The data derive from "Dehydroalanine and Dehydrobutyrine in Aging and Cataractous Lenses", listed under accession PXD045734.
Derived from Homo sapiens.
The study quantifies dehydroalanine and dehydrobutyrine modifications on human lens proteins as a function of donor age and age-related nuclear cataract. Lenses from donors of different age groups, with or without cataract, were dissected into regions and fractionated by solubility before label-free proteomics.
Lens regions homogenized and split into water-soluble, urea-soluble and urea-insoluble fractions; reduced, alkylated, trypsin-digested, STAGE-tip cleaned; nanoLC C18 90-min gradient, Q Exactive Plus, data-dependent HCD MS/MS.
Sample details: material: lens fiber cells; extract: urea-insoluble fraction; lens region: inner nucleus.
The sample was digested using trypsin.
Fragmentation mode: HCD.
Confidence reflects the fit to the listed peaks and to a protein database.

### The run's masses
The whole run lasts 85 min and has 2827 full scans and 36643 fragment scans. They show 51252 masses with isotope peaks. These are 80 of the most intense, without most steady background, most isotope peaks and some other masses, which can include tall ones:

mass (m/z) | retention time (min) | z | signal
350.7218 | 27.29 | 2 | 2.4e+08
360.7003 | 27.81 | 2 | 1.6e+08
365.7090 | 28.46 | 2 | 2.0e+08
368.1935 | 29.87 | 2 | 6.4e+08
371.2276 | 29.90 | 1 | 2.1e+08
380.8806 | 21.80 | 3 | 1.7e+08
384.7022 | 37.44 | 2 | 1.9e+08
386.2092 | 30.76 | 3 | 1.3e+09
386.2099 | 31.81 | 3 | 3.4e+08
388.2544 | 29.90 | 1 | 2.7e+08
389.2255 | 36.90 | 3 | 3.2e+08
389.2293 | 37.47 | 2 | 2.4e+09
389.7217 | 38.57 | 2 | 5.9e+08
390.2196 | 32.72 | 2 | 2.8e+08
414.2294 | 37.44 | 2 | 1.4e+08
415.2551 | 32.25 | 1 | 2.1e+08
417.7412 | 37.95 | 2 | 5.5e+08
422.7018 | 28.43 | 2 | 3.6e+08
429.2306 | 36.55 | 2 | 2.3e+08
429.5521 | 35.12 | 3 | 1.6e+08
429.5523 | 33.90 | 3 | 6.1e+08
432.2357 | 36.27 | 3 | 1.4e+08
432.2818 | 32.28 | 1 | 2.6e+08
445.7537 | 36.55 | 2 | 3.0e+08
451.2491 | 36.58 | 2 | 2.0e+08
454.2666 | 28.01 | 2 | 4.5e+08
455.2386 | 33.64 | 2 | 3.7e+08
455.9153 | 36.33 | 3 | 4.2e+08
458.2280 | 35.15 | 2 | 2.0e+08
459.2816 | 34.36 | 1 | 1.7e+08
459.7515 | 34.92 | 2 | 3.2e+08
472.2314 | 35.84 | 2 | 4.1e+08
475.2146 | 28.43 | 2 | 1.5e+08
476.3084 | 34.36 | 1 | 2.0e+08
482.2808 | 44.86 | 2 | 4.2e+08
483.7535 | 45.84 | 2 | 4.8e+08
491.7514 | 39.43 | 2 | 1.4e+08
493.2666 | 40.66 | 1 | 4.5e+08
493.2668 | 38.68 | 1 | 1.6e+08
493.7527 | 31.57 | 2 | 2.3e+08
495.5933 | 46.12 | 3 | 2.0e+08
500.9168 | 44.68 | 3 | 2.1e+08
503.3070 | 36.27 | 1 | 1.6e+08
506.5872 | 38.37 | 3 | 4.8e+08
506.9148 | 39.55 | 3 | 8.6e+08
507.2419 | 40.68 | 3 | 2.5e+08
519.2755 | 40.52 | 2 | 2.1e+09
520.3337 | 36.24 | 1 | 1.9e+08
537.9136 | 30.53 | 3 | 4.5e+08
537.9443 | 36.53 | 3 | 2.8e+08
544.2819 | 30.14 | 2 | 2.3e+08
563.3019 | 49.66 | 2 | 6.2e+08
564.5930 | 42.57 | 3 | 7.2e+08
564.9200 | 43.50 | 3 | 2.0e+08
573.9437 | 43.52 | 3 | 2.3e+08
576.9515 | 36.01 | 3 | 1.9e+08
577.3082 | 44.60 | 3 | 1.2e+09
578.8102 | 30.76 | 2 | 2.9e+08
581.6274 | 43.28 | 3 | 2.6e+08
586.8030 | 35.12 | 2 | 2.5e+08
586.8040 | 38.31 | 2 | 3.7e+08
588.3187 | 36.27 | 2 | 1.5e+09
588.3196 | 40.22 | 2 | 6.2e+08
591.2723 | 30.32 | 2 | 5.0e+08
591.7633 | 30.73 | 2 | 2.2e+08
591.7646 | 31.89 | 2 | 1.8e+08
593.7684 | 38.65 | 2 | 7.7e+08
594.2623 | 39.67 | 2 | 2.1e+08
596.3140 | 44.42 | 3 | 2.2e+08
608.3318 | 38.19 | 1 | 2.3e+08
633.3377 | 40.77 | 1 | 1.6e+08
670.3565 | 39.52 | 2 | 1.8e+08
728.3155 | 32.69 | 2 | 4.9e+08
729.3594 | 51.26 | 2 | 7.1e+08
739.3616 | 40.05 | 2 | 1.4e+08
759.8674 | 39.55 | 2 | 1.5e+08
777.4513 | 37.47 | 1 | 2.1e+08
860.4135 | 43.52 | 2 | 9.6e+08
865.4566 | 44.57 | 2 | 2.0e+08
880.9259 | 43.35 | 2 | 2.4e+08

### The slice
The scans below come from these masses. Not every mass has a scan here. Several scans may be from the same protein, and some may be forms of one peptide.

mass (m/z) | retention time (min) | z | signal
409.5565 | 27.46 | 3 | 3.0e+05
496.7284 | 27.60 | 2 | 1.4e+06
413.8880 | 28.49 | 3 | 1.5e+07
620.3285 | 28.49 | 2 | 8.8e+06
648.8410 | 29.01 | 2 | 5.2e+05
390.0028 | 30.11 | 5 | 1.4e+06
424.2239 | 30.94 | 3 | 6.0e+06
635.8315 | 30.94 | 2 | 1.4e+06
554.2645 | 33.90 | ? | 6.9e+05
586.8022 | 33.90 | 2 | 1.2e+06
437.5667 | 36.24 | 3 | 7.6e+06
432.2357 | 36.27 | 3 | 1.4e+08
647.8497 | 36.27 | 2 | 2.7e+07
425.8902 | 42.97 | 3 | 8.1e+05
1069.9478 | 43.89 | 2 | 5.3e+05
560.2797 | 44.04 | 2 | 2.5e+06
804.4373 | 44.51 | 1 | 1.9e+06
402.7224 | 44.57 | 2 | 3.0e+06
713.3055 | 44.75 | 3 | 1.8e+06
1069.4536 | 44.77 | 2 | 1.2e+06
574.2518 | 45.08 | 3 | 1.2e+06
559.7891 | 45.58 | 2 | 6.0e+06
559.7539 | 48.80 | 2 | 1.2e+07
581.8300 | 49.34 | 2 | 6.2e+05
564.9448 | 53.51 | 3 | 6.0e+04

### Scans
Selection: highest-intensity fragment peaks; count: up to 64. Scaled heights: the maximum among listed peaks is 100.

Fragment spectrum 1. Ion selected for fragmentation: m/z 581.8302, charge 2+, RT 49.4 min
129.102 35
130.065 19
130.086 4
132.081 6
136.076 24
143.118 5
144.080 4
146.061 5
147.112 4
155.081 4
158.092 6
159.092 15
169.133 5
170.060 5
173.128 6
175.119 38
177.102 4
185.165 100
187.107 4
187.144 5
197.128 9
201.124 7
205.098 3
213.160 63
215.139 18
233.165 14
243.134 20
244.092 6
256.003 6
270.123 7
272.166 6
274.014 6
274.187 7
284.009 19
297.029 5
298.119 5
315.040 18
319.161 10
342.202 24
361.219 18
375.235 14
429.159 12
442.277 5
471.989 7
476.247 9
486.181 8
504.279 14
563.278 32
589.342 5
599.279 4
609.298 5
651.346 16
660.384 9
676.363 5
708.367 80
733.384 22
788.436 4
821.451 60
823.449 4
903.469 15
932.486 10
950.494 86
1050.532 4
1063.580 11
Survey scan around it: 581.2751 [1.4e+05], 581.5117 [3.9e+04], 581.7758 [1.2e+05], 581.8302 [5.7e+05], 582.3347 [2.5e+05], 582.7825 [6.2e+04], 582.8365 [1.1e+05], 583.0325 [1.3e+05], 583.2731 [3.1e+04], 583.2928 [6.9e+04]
Peptide: LVEVAFESLR
Match confidence: almost certain
Runners-up: none found
Peak annotations:
158.092	y1-NH3
173.128	internal-SL-CO
175.119	y1
185.165	a2
201.124	internal-SL
213.160	b2
342.202	b3
375.235	y3
504.279	y4
651.346	y5
821.451	y7
932.486	y8-H2O
950.494	y8

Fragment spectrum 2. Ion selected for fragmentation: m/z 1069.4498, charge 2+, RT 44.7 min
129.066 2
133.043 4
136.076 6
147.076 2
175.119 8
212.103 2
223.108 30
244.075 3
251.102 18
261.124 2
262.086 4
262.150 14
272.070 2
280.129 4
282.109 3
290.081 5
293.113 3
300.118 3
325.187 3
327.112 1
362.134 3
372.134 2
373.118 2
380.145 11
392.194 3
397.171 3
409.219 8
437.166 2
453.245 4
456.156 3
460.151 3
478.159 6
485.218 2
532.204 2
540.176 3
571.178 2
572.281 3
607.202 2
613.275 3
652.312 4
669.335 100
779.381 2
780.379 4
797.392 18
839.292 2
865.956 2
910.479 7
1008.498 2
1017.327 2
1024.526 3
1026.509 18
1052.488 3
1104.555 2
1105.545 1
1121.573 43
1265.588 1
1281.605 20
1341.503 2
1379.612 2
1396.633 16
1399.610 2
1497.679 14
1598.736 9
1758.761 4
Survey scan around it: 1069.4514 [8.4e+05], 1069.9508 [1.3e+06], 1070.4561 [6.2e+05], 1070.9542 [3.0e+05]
Peptide: SYEC[Carbamidomethyl]TTDC[Carbamidomethyl]PNLQPYFSR
Match confidence: almost certain
Runners-up: none found
Peak annotations:
133.043	Imm-C(cam)
136.076	Imm-Y
175.119	y1
212.103	internal-PN
223.108	a2
244.075	internal-C[Carbamidomethyl]T-H2O
251.102	b2
261.124	internal-PY
262.086	internal-C[Carbamidomethyl]T
262.150	y2
272.070	internal-EC[Carbamidomethyl]-H2O
290.081	internal-EC[Carbamidomethyl]
293.113	internal-YE
325.187	internal-PNL
362.134	b3-H2O
372.134	internal-C[Carbamidomethyl]PN
373.118	internal-DC[Carbamidomethyl]P
380.145	b3
392.194	y3-NH3
409.219	y3
453.245	internal-PNLQ
478.159	internal-C[Carbamidomethyl]TTD
485.218	internal-C[Carbamidomethyl]PNL
540.176	b4
572.281	y4
652.312	y5-NH3
669.335	y5
779.381	y6-H2O
797.392	y6
839.292	b7-H2O
910.479	y7
1017.327	b8
1024.526	y8
1104.555	y9-NH3
1121.573	y9
1281.605	y10
1341.503	b11
1379.612	y11-NH3
1396.633	y11
1497.679	y12
1598.736	y13
1758.761	y14

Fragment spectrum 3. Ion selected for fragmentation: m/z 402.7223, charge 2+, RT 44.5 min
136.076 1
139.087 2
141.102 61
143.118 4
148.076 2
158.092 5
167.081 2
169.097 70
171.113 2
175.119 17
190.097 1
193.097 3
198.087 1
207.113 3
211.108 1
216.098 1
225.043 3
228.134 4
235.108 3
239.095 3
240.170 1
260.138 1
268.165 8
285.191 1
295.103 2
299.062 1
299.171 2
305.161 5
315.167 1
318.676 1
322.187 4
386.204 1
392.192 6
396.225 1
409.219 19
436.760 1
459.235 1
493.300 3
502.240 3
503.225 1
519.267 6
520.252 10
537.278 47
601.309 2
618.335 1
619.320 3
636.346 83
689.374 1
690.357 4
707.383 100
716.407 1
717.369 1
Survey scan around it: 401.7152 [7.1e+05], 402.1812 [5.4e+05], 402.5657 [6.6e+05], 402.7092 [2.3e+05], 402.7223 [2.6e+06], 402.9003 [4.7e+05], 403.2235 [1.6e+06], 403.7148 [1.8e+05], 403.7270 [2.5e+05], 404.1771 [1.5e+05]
Peptide: PAVQSFR
Match confidence: almost certain
Runners-up: none found
Peak annotations:
141.102	a2
143.118	internal-AV-CO
158.092	y1-NH3
169.097	b2
171.113	internal-AV
175.119	y1
198.087	internal-QS-H2O
207.113	internal-SF-CO
216.098	internal-QS
228.134	internal-VQ
235.108	internal-SF
240.170	a3
260.138	y4-H2O++
268.165	b3
299.171	internal-AVQ
305.161	y2-NH3
315.167	internal-VQS
318.676	y5++
322.187	y2
386.204	internal-AVQS
392.192	y3-NH3
396.225	b4
409.219	y3
519.267	y4-H2O
520.252	y4-NH3
537.278	y4
618.335	y5-H2O
619.320	y5-NH3
636.346	y5
689.374	y6-H2O
690.357	y6-NH3
707.383	y6

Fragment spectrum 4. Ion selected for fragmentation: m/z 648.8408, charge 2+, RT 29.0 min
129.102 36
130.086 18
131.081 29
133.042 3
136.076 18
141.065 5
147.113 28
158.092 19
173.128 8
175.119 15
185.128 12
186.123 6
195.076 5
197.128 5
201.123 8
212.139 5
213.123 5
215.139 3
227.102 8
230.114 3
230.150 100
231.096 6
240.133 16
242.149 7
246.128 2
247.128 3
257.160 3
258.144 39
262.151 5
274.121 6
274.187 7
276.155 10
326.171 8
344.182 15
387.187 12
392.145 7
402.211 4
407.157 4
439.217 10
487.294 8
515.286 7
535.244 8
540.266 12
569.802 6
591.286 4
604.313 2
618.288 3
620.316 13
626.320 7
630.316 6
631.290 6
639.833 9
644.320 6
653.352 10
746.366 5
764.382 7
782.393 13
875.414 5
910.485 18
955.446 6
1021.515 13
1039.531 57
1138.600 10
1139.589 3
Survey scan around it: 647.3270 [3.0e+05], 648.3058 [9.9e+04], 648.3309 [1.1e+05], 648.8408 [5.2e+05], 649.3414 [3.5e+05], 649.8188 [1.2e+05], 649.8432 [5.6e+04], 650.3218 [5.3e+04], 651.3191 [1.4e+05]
Peptide: [Carbamidomethyl]-TVEKELTYEK
Match confidence: highly likely
Runners-up: none found
Peak annotations:
129.102	y1-H2O
130.086	y1-NH3
131.081	a1
136.076	Imm-Y
147.113	y1
197.128	internal-LT-H2O
215.139	internal-LT
230.150	a2
240.133	b2-H2O
258.144	b2
276.155	y2
326.171	internal-ELT-H2O
344.182	internal-ELT
387.187	b3
439.217	y3
515.286	b4
540.266	y4
569.802	y9++
639.833	precursor-H2O++
644.320	b5
653.352	y5
764.382	y6-H2O
782.393	y6
910.485	y7
1021.515	b8
1039.531	y8
1138.600	y9

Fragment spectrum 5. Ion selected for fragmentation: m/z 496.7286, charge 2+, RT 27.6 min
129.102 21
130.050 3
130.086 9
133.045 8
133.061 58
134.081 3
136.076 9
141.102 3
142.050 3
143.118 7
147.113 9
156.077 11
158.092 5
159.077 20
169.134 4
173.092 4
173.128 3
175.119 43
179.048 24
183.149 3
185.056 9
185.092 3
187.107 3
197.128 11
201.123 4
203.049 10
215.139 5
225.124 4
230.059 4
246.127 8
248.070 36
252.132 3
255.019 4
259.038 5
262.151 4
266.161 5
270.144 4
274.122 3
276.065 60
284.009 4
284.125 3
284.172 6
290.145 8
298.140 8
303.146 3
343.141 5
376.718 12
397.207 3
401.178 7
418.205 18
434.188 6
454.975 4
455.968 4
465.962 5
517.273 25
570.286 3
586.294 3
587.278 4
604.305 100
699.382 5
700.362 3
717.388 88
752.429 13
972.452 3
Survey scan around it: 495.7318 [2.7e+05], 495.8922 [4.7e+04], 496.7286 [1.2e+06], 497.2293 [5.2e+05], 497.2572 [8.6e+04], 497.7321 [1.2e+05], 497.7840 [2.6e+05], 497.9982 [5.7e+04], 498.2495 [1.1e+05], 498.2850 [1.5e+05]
Peptide: DC[Carbamidomethyl]ISVQDR
Match confidence: almost certain
Runners-up: none found
Peak annotations:
158.092	y1-NH3
173.128	internal-IS-CO
175.119	y1
187.107	internal-SV
201.123	internal-IS
246.127	internal-C[Carbamidomethyl]I-CO
248.070	a2
274.122	internal-C[Carbamidomethyl]I
276.065	b2
290.145	y2
401.178	y3-NH3
418.205	y3
517.273	y4
586.294	y5-H2O
587.278	y5-NH3
604.305	y5
699.382	y6-H2O
700.362	y6-NH3
717.388	y6

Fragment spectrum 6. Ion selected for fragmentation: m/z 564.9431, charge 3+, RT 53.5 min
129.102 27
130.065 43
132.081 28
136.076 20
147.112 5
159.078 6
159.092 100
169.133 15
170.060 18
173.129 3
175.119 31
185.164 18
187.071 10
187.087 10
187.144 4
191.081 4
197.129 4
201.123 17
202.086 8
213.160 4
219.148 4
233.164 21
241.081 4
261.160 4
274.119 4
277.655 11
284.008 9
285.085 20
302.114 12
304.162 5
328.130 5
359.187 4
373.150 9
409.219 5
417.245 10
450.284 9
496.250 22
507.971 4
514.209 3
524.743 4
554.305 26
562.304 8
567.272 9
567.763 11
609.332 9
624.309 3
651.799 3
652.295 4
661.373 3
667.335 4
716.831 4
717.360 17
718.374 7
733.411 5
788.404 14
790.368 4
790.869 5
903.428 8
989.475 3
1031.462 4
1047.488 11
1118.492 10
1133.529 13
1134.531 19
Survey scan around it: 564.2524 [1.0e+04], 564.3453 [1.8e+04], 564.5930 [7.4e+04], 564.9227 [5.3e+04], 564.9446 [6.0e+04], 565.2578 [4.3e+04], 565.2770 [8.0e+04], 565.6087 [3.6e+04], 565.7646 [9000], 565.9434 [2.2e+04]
Peptide: LFGEKSC[Carbamidomethyl]DFLSSFR
Match confidence: almost certain
Runners-up: none found
Peak annotations:
175.119	y1
233.164	a2
261.160	b2
409.219	y3
496.250	y4
609.332	y5
716.831	y12++
790.368	y13++
790.869	y13++ 13C
1031.462	y8
1118.492	y9
Probably co-isolated: WDAWSGSNAYHIER, charge 3, m/z 564.59; its peaks: b2 302.114, y2 304.162, b3 373.150, y3 417.245, y4 554.305, y6 788.404, y8 989.475, y10 1133.529

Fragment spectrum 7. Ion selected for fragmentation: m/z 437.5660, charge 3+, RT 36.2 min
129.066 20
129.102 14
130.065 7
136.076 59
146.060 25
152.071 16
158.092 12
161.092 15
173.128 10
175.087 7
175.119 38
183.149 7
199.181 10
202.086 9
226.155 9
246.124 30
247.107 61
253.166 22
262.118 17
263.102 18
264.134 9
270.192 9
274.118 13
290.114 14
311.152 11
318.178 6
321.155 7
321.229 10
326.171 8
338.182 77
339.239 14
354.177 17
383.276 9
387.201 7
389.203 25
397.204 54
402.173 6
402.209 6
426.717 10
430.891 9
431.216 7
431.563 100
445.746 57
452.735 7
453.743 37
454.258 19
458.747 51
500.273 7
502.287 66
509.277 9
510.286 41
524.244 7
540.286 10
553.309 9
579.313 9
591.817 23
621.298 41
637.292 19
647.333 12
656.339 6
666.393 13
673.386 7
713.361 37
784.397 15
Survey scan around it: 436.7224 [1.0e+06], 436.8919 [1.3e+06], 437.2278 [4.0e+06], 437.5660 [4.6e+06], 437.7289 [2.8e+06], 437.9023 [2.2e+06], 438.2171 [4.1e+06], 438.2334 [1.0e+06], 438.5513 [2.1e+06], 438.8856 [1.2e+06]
Peptide: QYLLRP[Oxidation]GEYR
Match confidence: about even
Runners-up: none found
Peak annotations:
136.076	Imm-Y
158.092	y1-NH3
175.119	y1
264.134	a2
274.118	b2-H2O
321.155	y2-NH3
338.182	y2
383.276	internal-LLR
387.201	b3-H2O
397.204	y6++
431.563	precursor-H2O+++
453.743	y7++
510.286	y8++
524.244	y4
591.817	y9++
637.292	y5

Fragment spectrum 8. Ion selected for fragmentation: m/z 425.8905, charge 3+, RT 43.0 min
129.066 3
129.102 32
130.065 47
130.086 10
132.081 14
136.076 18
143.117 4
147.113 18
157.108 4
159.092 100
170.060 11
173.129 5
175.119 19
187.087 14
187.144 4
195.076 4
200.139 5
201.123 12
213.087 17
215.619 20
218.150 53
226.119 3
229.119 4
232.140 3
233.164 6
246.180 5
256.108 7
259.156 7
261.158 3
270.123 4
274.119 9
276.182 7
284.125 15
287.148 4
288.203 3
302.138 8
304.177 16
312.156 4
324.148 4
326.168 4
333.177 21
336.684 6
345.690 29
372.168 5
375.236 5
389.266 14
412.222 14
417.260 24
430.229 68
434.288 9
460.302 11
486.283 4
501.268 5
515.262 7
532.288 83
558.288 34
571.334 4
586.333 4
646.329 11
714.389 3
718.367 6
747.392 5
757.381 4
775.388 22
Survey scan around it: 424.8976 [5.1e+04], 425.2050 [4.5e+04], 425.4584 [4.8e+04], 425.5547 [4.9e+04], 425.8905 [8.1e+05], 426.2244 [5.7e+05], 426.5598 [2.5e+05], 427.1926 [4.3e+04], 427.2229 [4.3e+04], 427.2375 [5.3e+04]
Peptide: RFLDWGAPN[Deamidated]AK
Match confidence: almost certain
Runners-up: none found
Peak annotations:
129.066	internal-GA
129.102	y1-H2O
130.086	y1-NH3
147.113	y1
159.092	Imm-W
200.139	y2-H2O
201.123	y2-NH3
213.087	internal-PN[Deamidated]
215.619	y4++
218.150	y2
226.119	internal-GAP
229.119	internal-LD
233.164	internal-FL-CO
261.158	internal-FL
276.182	a2
284.125	internal-APN[Deamidated]
287.148	b2-NH3
304.177	b2
333.177	y3
389.266	a3
412.222	y4-H2O
417.260	b3
430.229	y4
501.268	y5
515.262	b4-NH3
532.288	b4
558.288	y6
718.367	b5
747.392	a6
757.381	b6-H2O
775.388	b6

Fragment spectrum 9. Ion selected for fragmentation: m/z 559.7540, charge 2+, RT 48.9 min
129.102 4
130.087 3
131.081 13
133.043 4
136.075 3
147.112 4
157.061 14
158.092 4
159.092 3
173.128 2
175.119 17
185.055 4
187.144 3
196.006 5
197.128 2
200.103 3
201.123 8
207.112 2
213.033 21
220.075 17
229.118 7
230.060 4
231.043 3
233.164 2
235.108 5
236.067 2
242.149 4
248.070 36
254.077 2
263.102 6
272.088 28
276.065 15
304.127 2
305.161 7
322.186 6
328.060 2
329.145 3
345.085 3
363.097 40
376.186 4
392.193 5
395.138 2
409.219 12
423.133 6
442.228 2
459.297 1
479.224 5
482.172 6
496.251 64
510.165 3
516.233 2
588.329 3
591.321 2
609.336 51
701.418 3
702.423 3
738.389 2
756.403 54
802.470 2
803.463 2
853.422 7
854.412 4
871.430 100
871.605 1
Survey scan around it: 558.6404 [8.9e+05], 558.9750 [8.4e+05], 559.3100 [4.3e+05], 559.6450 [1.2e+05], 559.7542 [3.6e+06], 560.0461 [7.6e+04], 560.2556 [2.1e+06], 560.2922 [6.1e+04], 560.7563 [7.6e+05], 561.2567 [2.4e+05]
Relative to scan 6, the neutral mass is about 574.31 Da lighter. Recurring here: scan 6's y1, y3, y4 and y5.
Peptide: SC[Carbamidomethyl]DFLSSFR
Match confidence: almost certain
Runners-up: none found
Peak annotations:
133.043	Imm-C(cam)
158.092	y1-NH3
173.128	internal-LS-CO
175.119	y1
201.123	internal-LS
207.112	internal-SF-CO
220.075	a2
230.060	b2-H2O
235.108	internal-SF
248.070	b2
263.102	internal-DF
276.065	internal-C[Carbamidomethyl]D
305.161	y2-NH3
322.186	y2
345.085	b3-H2O
363.097	b3
376.186	internal-DFL
392.193	y3-NH3
409.219	y3
423.133	internal-C[Carbamidomethyl]DF
479.224	y4-NH3
482.172	a4
496.251	y4
510.165	b4
516.233	y8++
591.321	y5-H2O
609.336	y5
738.389	y6-H2O
756.403	y6
853.422	y7-H2O
854.412	y7-NH3
871.430	y7

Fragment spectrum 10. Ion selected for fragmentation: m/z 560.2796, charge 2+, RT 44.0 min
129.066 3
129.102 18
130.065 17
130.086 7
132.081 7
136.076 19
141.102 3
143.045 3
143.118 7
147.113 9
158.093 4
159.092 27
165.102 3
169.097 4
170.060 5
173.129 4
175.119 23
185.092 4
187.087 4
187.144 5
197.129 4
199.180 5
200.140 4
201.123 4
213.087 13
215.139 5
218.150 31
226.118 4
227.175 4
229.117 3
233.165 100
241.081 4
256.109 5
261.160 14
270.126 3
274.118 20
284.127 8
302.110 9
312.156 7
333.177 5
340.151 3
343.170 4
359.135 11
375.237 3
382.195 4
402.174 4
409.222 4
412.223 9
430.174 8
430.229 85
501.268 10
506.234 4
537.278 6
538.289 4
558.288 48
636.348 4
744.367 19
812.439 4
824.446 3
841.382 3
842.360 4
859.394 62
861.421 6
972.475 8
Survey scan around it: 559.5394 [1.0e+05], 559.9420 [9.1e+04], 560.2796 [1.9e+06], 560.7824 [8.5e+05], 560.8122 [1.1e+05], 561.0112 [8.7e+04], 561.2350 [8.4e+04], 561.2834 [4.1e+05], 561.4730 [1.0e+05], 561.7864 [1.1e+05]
Compared with scan 8, the neutral mass is about 156.11 Da lighter. The peaks in common include scan 8's y1, y2, y3, y4, y5 and y6. Moved by the same mass: that scan's b3 to 261.160 (b2 here).
Peptide: FLDWGAPN[Deamidated]AK
Match confidence: almost certain
Runners-up: none found
Peak annotations:
129.066	internal-GA
129.102	y1-H2O
130.086	y1-NH3
141.102	internal-AP-CO
147.113	y1
159.092	Imm-W
169.097	internal-AP
185.092	internal-PN[Deamidated]-CO
200.140	y2-H2O
201.123	y2-NH3
213.087	internal-PN[Deamidated]
218.150	y2
226.118	internal-GAP
229.117	internal-LD
233.165	a2
261.160	b2
284.127	internal-APN[Deamidated]
333.177	y3
359.135	internal-DWG
430.174	internal-DWGA
430.229	y4
501.268	y5
558.288	y6
744.367	y7
841.382	y8-H2O
842.360	y8-NH3
859.394	y8
972.475	y9

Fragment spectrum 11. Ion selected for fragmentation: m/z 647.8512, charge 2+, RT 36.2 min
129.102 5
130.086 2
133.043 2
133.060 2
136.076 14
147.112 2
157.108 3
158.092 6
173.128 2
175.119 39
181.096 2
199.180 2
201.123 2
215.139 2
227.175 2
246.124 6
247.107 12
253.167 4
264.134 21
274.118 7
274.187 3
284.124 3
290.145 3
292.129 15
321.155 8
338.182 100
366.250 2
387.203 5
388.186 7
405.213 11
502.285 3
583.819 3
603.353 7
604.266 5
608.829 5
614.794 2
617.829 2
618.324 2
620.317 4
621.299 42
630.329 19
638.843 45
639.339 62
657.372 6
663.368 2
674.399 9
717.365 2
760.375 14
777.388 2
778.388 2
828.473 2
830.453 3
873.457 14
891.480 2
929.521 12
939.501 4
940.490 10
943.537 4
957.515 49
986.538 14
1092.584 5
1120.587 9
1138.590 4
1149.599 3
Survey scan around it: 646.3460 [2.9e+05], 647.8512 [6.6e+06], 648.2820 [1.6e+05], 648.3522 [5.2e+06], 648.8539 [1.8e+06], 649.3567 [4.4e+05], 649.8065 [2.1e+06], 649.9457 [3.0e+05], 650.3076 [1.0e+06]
Peptide: QYLLRPGEYR
Match confidence: almost certain
Runners-up: none found
Peak annotations:
136.076	Imm-Y
157.108	y1-H2O
158.092	y1-NH3
175.119	y1
199.180	internal-LL-CO
227.175	internal-LL
264.134	a2
274.118	b2-H2O
284.124	internal-PGE
292.129	b2
321.155	y2-NH3
338.182	y2
387.203	b3-H2O
388.186	b3-NH3
405.213	b3
502.285	y8++
583.819	y9++
604.266	y5-NH3
621.299	y5
638.843	precursor-H2O++
639.339	precursor-NH3++
657.372	b5-NH3
674.399	b5
760.375	y6-NH3
828.473	b7
873.457	y7-NH3
929.521	a8
939.501	b8-H2O
940.490	b8-NH3
957.515	b8
986.538	y8-NH3
1092.584	a9
1120.587	b9
1149.599	y9-NH3

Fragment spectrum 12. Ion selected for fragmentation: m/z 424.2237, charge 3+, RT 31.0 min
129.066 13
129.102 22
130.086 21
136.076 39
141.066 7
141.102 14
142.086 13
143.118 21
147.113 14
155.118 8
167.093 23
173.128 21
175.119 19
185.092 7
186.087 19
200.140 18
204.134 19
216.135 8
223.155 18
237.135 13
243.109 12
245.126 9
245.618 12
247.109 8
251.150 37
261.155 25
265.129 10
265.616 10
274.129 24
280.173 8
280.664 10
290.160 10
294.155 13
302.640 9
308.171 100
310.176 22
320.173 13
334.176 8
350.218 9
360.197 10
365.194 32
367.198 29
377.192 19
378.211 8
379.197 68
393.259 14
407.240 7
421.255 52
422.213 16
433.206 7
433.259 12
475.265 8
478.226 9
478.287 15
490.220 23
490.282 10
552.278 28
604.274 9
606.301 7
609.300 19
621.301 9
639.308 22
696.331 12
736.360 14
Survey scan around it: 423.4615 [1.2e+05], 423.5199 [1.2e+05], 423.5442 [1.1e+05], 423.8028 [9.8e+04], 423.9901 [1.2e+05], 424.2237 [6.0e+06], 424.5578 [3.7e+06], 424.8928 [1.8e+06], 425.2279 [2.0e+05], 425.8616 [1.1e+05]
Peptide: KRPYSSFSNGK
Match confidence: highly likely
Runners-up: none found
Peak annotations:
129.102	y1-H2O
130.086	y1-NH3
136.076	Imm-Y
147.113	y1
204.134	y2
308.171	b5-NH3++
360.197	b6++
552.278	y5
621.301	y6-H2O
639.308	y6

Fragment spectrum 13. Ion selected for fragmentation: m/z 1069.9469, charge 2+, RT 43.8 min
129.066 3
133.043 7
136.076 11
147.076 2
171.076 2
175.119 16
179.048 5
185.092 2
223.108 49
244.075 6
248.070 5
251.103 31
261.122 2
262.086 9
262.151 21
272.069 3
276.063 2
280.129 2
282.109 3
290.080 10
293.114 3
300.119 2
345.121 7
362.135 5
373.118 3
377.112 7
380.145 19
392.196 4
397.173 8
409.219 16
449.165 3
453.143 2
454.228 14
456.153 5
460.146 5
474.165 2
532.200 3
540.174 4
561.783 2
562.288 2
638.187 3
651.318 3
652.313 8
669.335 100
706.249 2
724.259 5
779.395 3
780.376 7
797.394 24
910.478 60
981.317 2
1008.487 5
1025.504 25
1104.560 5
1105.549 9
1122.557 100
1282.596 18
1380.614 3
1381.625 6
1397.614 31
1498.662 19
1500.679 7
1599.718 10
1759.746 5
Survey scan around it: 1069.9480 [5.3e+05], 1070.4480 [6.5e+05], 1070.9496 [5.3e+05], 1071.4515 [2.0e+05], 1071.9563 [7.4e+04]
Against scan 2, the neutral mass is about 0.99 Da heavier. Shared peaks include that scan's b3, b4, y1, y2, y3, y5, y6 and y7. Moved by the same mass: scan 2's y8 to 1025.504, y9 to 1122.557, y10 to 1282.596, y11 to 1397.614, y12 to 1498.662.
Peptide: SYEC[Carbamidomethyl]TTDC[Carbamidomethyl]PN[Deamidated]LQPYFSR
Match confidence: almost certain
Runners-up: none found
Peak annotations:
133.043	Imm-C(cam)
136.076	Imm-Y
175.119	y1
223.108	a2
244.075	internal-C[Carbamidomethyl]T-H2O
248.070	internal-DC[Carbamidomethyl]-CO
251.103	b2
261.122	internal-PY
262.086	internal-C[Carbamidomethyl]T
262.151	y2
272.069	internal-EC[Carbamidomethyl]-H2O
276.063	internal-DC[Carbamidomethyl]
290.080	internal-EC[Carbamidomethyl]
293.114	internal-YE
362.135	b3-H2O
373.118	internal-DC[Carbamidomethyl]P
377.112	internal-TDC[Carbamidomethyl]
380.145	b3
392.196	y3-NH3
409.219	y3
453.143	internal-YEC[Carbamidomethyl]
454.228	internal-PN[Deamidated]LQ
474.165	internal-TDC[Carbamidomethyl]P
540.174	b4
561.783	y9++
562.288	y9++ 13C
652.313	y5-NH3
669.335	y5
724.259	b6-H2O
797.394	y6
910.478	y7
1008.487	y8-NH3
1025.504	y8
1122.557	y9
1282.596	y10
1397.614	y11
1498.662	y12
1599.718	y13
1759.746	y14

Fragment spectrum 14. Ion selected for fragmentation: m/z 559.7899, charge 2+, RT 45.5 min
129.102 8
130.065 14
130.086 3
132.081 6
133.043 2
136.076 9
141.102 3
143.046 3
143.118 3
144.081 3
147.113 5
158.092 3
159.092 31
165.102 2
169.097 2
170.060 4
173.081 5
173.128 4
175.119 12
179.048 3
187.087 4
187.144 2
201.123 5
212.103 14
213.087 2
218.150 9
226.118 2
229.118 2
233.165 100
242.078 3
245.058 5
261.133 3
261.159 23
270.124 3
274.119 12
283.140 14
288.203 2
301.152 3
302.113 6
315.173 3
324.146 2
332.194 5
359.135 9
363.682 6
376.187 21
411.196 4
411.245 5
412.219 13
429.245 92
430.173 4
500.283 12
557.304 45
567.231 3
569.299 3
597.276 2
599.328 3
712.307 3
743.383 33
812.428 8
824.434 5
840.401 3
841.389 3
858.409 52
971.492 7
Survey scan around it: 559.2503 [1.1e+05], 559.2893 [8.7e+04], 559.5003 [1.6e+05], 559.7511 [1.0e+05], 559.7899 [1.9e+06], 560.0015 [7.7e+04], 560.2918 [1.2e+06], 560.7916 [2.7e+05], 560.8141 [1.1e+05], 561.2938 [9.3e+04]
Compared with scan 10, the neutral mass is about 0.98 Da lighter. Recurring here: that scan's b2, y1 and y2. Shifted by that mass: scan 10's y3 to 332.194, y4 to 429.245, y5 to 500.283, y6 to 557.304, y7 to 743.383.
Peptide: FLDWGAPNAK
Match confidence: almost certain
Runners-up: none found
Peak annotations:
129.102	y1-H2O
130.086	y1-NH3
141.102	internal-AP-CO
147.113	y1
159.092	Imm-W
169.097	internal-AP
201.123	y2-NH3
212.103	internal-PN
218.150	y2
226.118	internal-GAP
229.118	internal-LD
233.165	a2
261.159	b2
274.119	internal-DW-CO
283.140	internal-APN
302.113	internal-DW
332.194	y3
359.135	internal-DWG
363.682	y7-NH3++
376.187	b3
412.219	y4-NH3
429.245	y4
430.173	internal-DWGA
500.283	y5
557.304	y6
743.383	y7
840.401	y8-H2O
841.389	y8-NH3
858.409	y8
971.492	y9

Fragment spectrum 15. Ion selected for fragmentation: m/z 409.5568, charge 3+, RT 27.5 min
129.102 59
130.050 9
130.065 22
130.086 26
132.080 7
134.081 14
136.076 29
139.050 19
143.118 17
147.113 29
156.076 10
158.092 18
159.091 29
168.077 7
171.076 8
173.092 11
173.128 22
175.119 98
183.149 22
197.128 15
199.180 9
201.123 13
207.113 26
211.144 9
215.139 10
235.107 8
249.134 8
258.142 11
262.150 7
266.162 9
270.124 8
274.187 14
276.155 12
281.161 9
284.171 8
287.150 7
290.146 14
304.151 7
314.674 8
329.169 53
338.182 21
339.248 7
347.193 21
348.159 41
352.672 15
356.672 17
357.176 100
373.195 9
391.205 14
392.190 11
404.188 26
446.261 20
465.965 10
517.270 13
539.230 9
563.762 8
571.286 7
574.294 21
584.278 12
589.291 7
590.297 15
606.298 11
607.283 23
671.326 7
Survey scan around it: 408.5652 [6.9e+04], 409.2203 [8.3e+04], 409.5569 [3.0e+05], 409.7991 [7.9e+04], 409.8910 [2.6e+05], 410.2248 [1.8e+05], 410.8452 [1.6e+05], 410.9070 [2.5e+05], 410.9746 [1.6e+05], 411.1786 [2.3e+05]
Peptide: KHIN[Deamidated]TWVAEK
Match confidence: highly likely
Runners-up: none found
Peak annotations:
129.102	y1-H2O
130.086	y1-NH3
147.113	y1
159.091	Imm-W
249.134	b2-NH3
258.142	y2-H2O
266.162	b2
276.155	y2
347.193	y3
391.205	b6++
446.261	y4

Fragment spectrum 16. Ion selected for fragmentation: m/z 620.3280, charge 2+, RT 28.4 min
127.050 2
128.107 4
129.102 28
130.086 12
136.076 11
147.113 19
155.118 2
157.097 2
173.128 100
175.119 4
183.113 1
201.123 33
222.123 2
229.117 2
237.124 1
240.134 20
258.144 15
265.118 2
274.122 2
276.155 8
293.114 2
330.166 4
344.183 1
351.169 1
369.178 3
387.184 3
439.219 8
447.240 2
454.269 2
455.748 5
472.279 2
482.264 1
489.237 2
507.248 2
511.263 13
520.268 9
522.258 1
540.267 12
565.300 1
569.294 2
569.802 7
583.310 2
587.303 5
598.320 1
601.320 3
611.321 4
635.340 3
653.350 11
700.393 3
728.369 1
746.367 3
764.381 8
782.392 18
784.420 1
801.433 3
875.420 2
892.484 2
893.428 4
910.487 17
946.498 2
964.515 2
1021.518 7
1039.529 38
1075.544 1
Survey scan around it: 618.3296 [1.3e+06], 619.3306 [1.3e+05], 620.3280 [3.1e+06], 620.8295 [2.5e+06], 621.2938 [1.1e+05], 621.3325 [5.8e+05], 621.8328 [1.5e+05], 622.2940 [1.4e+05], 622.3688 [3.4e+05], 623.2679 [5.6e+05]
Compared with scan 4, the neutral mass is about 57.03 Da lighter. The peaks in common include that scan's y2, y3, y4, y5, y6, y7, y8 and y9++. Moved by the same mass: that scan's b2 to 201.123, b3 to 330.166, b5 to 587.303.
Peptide: TVEKELTYEK
Match confidence: almost certain
Runners-up: none found
Peak annotations:
129.102	y1-H2O
130.086	y1-NH3
136.076	Imm-Y
147.113	y1
173.128	a2
183.113	b2-H2O
201.123	b2
229.117	internal-VE
237.124	internal-TY-CO
258.144	y2-H2O
265.118	internal-TY
276.155	y2
293.114	internal-YE
330.166	b3
344.183	internal-ELT
439.219	y3
455.748	y7++
472.279	internal-KELT
507.248	internal-ELTY
511.263	y8-H2O++
520.268	y8++
522.258	y4-H2O
540.267	y4
569.294	b5-H2O
569.802	y9++
587.303	b5
611.321	precursor-H2O++
635.340	y5-H2O
653.350	y5
700.393	b6
764.381	y6-H2O
782.392	y6
801.433	b7
892.484	y7-H2O
910.487	y7
1021.518	y8-H2O
1039.529	y8

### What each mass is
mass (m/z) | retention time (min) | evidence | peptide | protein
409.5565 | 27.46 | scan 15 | KHIN[Deamidated]TWVAEK | SERPINB6
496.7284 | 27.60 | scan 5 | DC[Carbamidomethyl]ISVQDR | CRYGB
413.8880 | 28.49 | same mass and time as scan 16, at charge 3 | TVEKELTYEK | SERPINB6
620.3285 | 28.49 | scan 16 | TVEKELTYEK | SERPINB6
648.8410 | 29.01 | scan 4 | [Carbamidomethyl]-TVEKELTYEK | SERPINB6
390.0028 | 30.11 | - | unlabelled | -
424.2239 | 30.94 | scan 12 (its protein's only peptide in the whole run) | KRPYSSFSNGK | CHD1 (rests on one peptide)
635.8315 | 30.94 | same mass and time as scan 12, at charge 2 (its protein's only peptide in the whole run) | KRPYSSFSNGK | CHD1 (rests on one peptide)
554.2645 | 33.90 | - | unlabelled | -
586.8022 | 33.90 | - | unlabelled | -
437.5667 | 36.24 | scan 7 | QYLLRP[Oxidation]GEYR (only a guess) | CRYGB, if the peptide is right
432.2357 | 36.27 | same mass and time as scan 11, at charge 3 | QYLLRPGEYR | CRYGB
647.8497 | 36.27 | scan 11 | QYLLRPGEYR | CRYGB
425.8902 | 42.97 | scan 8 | RFLDWGAPN[Deamidated]AK | CRYGB
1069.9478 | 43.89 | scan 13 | SYEC[Carbamidomethyl]TTDC[Carbamidomethyl]PN[Deamidated]LQPYFSR | CRYGB
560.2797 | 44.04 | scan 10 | FLDWGAPN[Deamidated]AK | CRYGB
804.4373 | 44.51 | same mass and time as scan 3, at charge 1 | PAVQSFR | CRYGS
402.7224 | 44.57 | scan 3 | PAVQSFR | CRYGS
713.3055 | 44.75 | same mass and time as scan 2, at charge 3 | SYEC[Carbamidomethyl]TTDC[Carbamidomethyl]PNLQPYFSR | CRYGB
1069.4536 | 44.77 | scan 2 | SYEC[Carbamidomethyl]TTDC[Carbamidomethyl]PNLQPYFSR | CRYGB
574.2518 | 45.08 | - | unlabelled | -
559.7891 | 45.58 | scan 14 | FLDWGAPNAK | CRYGB
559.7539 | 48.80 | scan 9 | SC[Carbamidomethyl]DFLSSFR | SERPINB6
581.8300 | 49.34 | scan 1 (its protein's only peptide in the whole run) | LVEVAFESLR | ACTL9 (rests on one peptide)
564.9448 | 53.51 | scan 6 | LFGEKSC[Carbamidomethyl]DFLSSFR | SERPINB6

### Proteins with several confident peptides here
- Scans 2, 5, 8, 10, 11, 13 and 14: 5 peptides of Gamma-crystallin B (CRYGB, P07316). These scans cover residues 16-32, 109-116 and 144-164 of its 175 residues. Scan 7 may belong here too.
- Scans 4, 6, 9, 15 and 16: 4 peptides of Serpin B6 (SERPINB6, P35237). These scans cover residues 94-107, 132-141 and 243-252 of its 376 residues.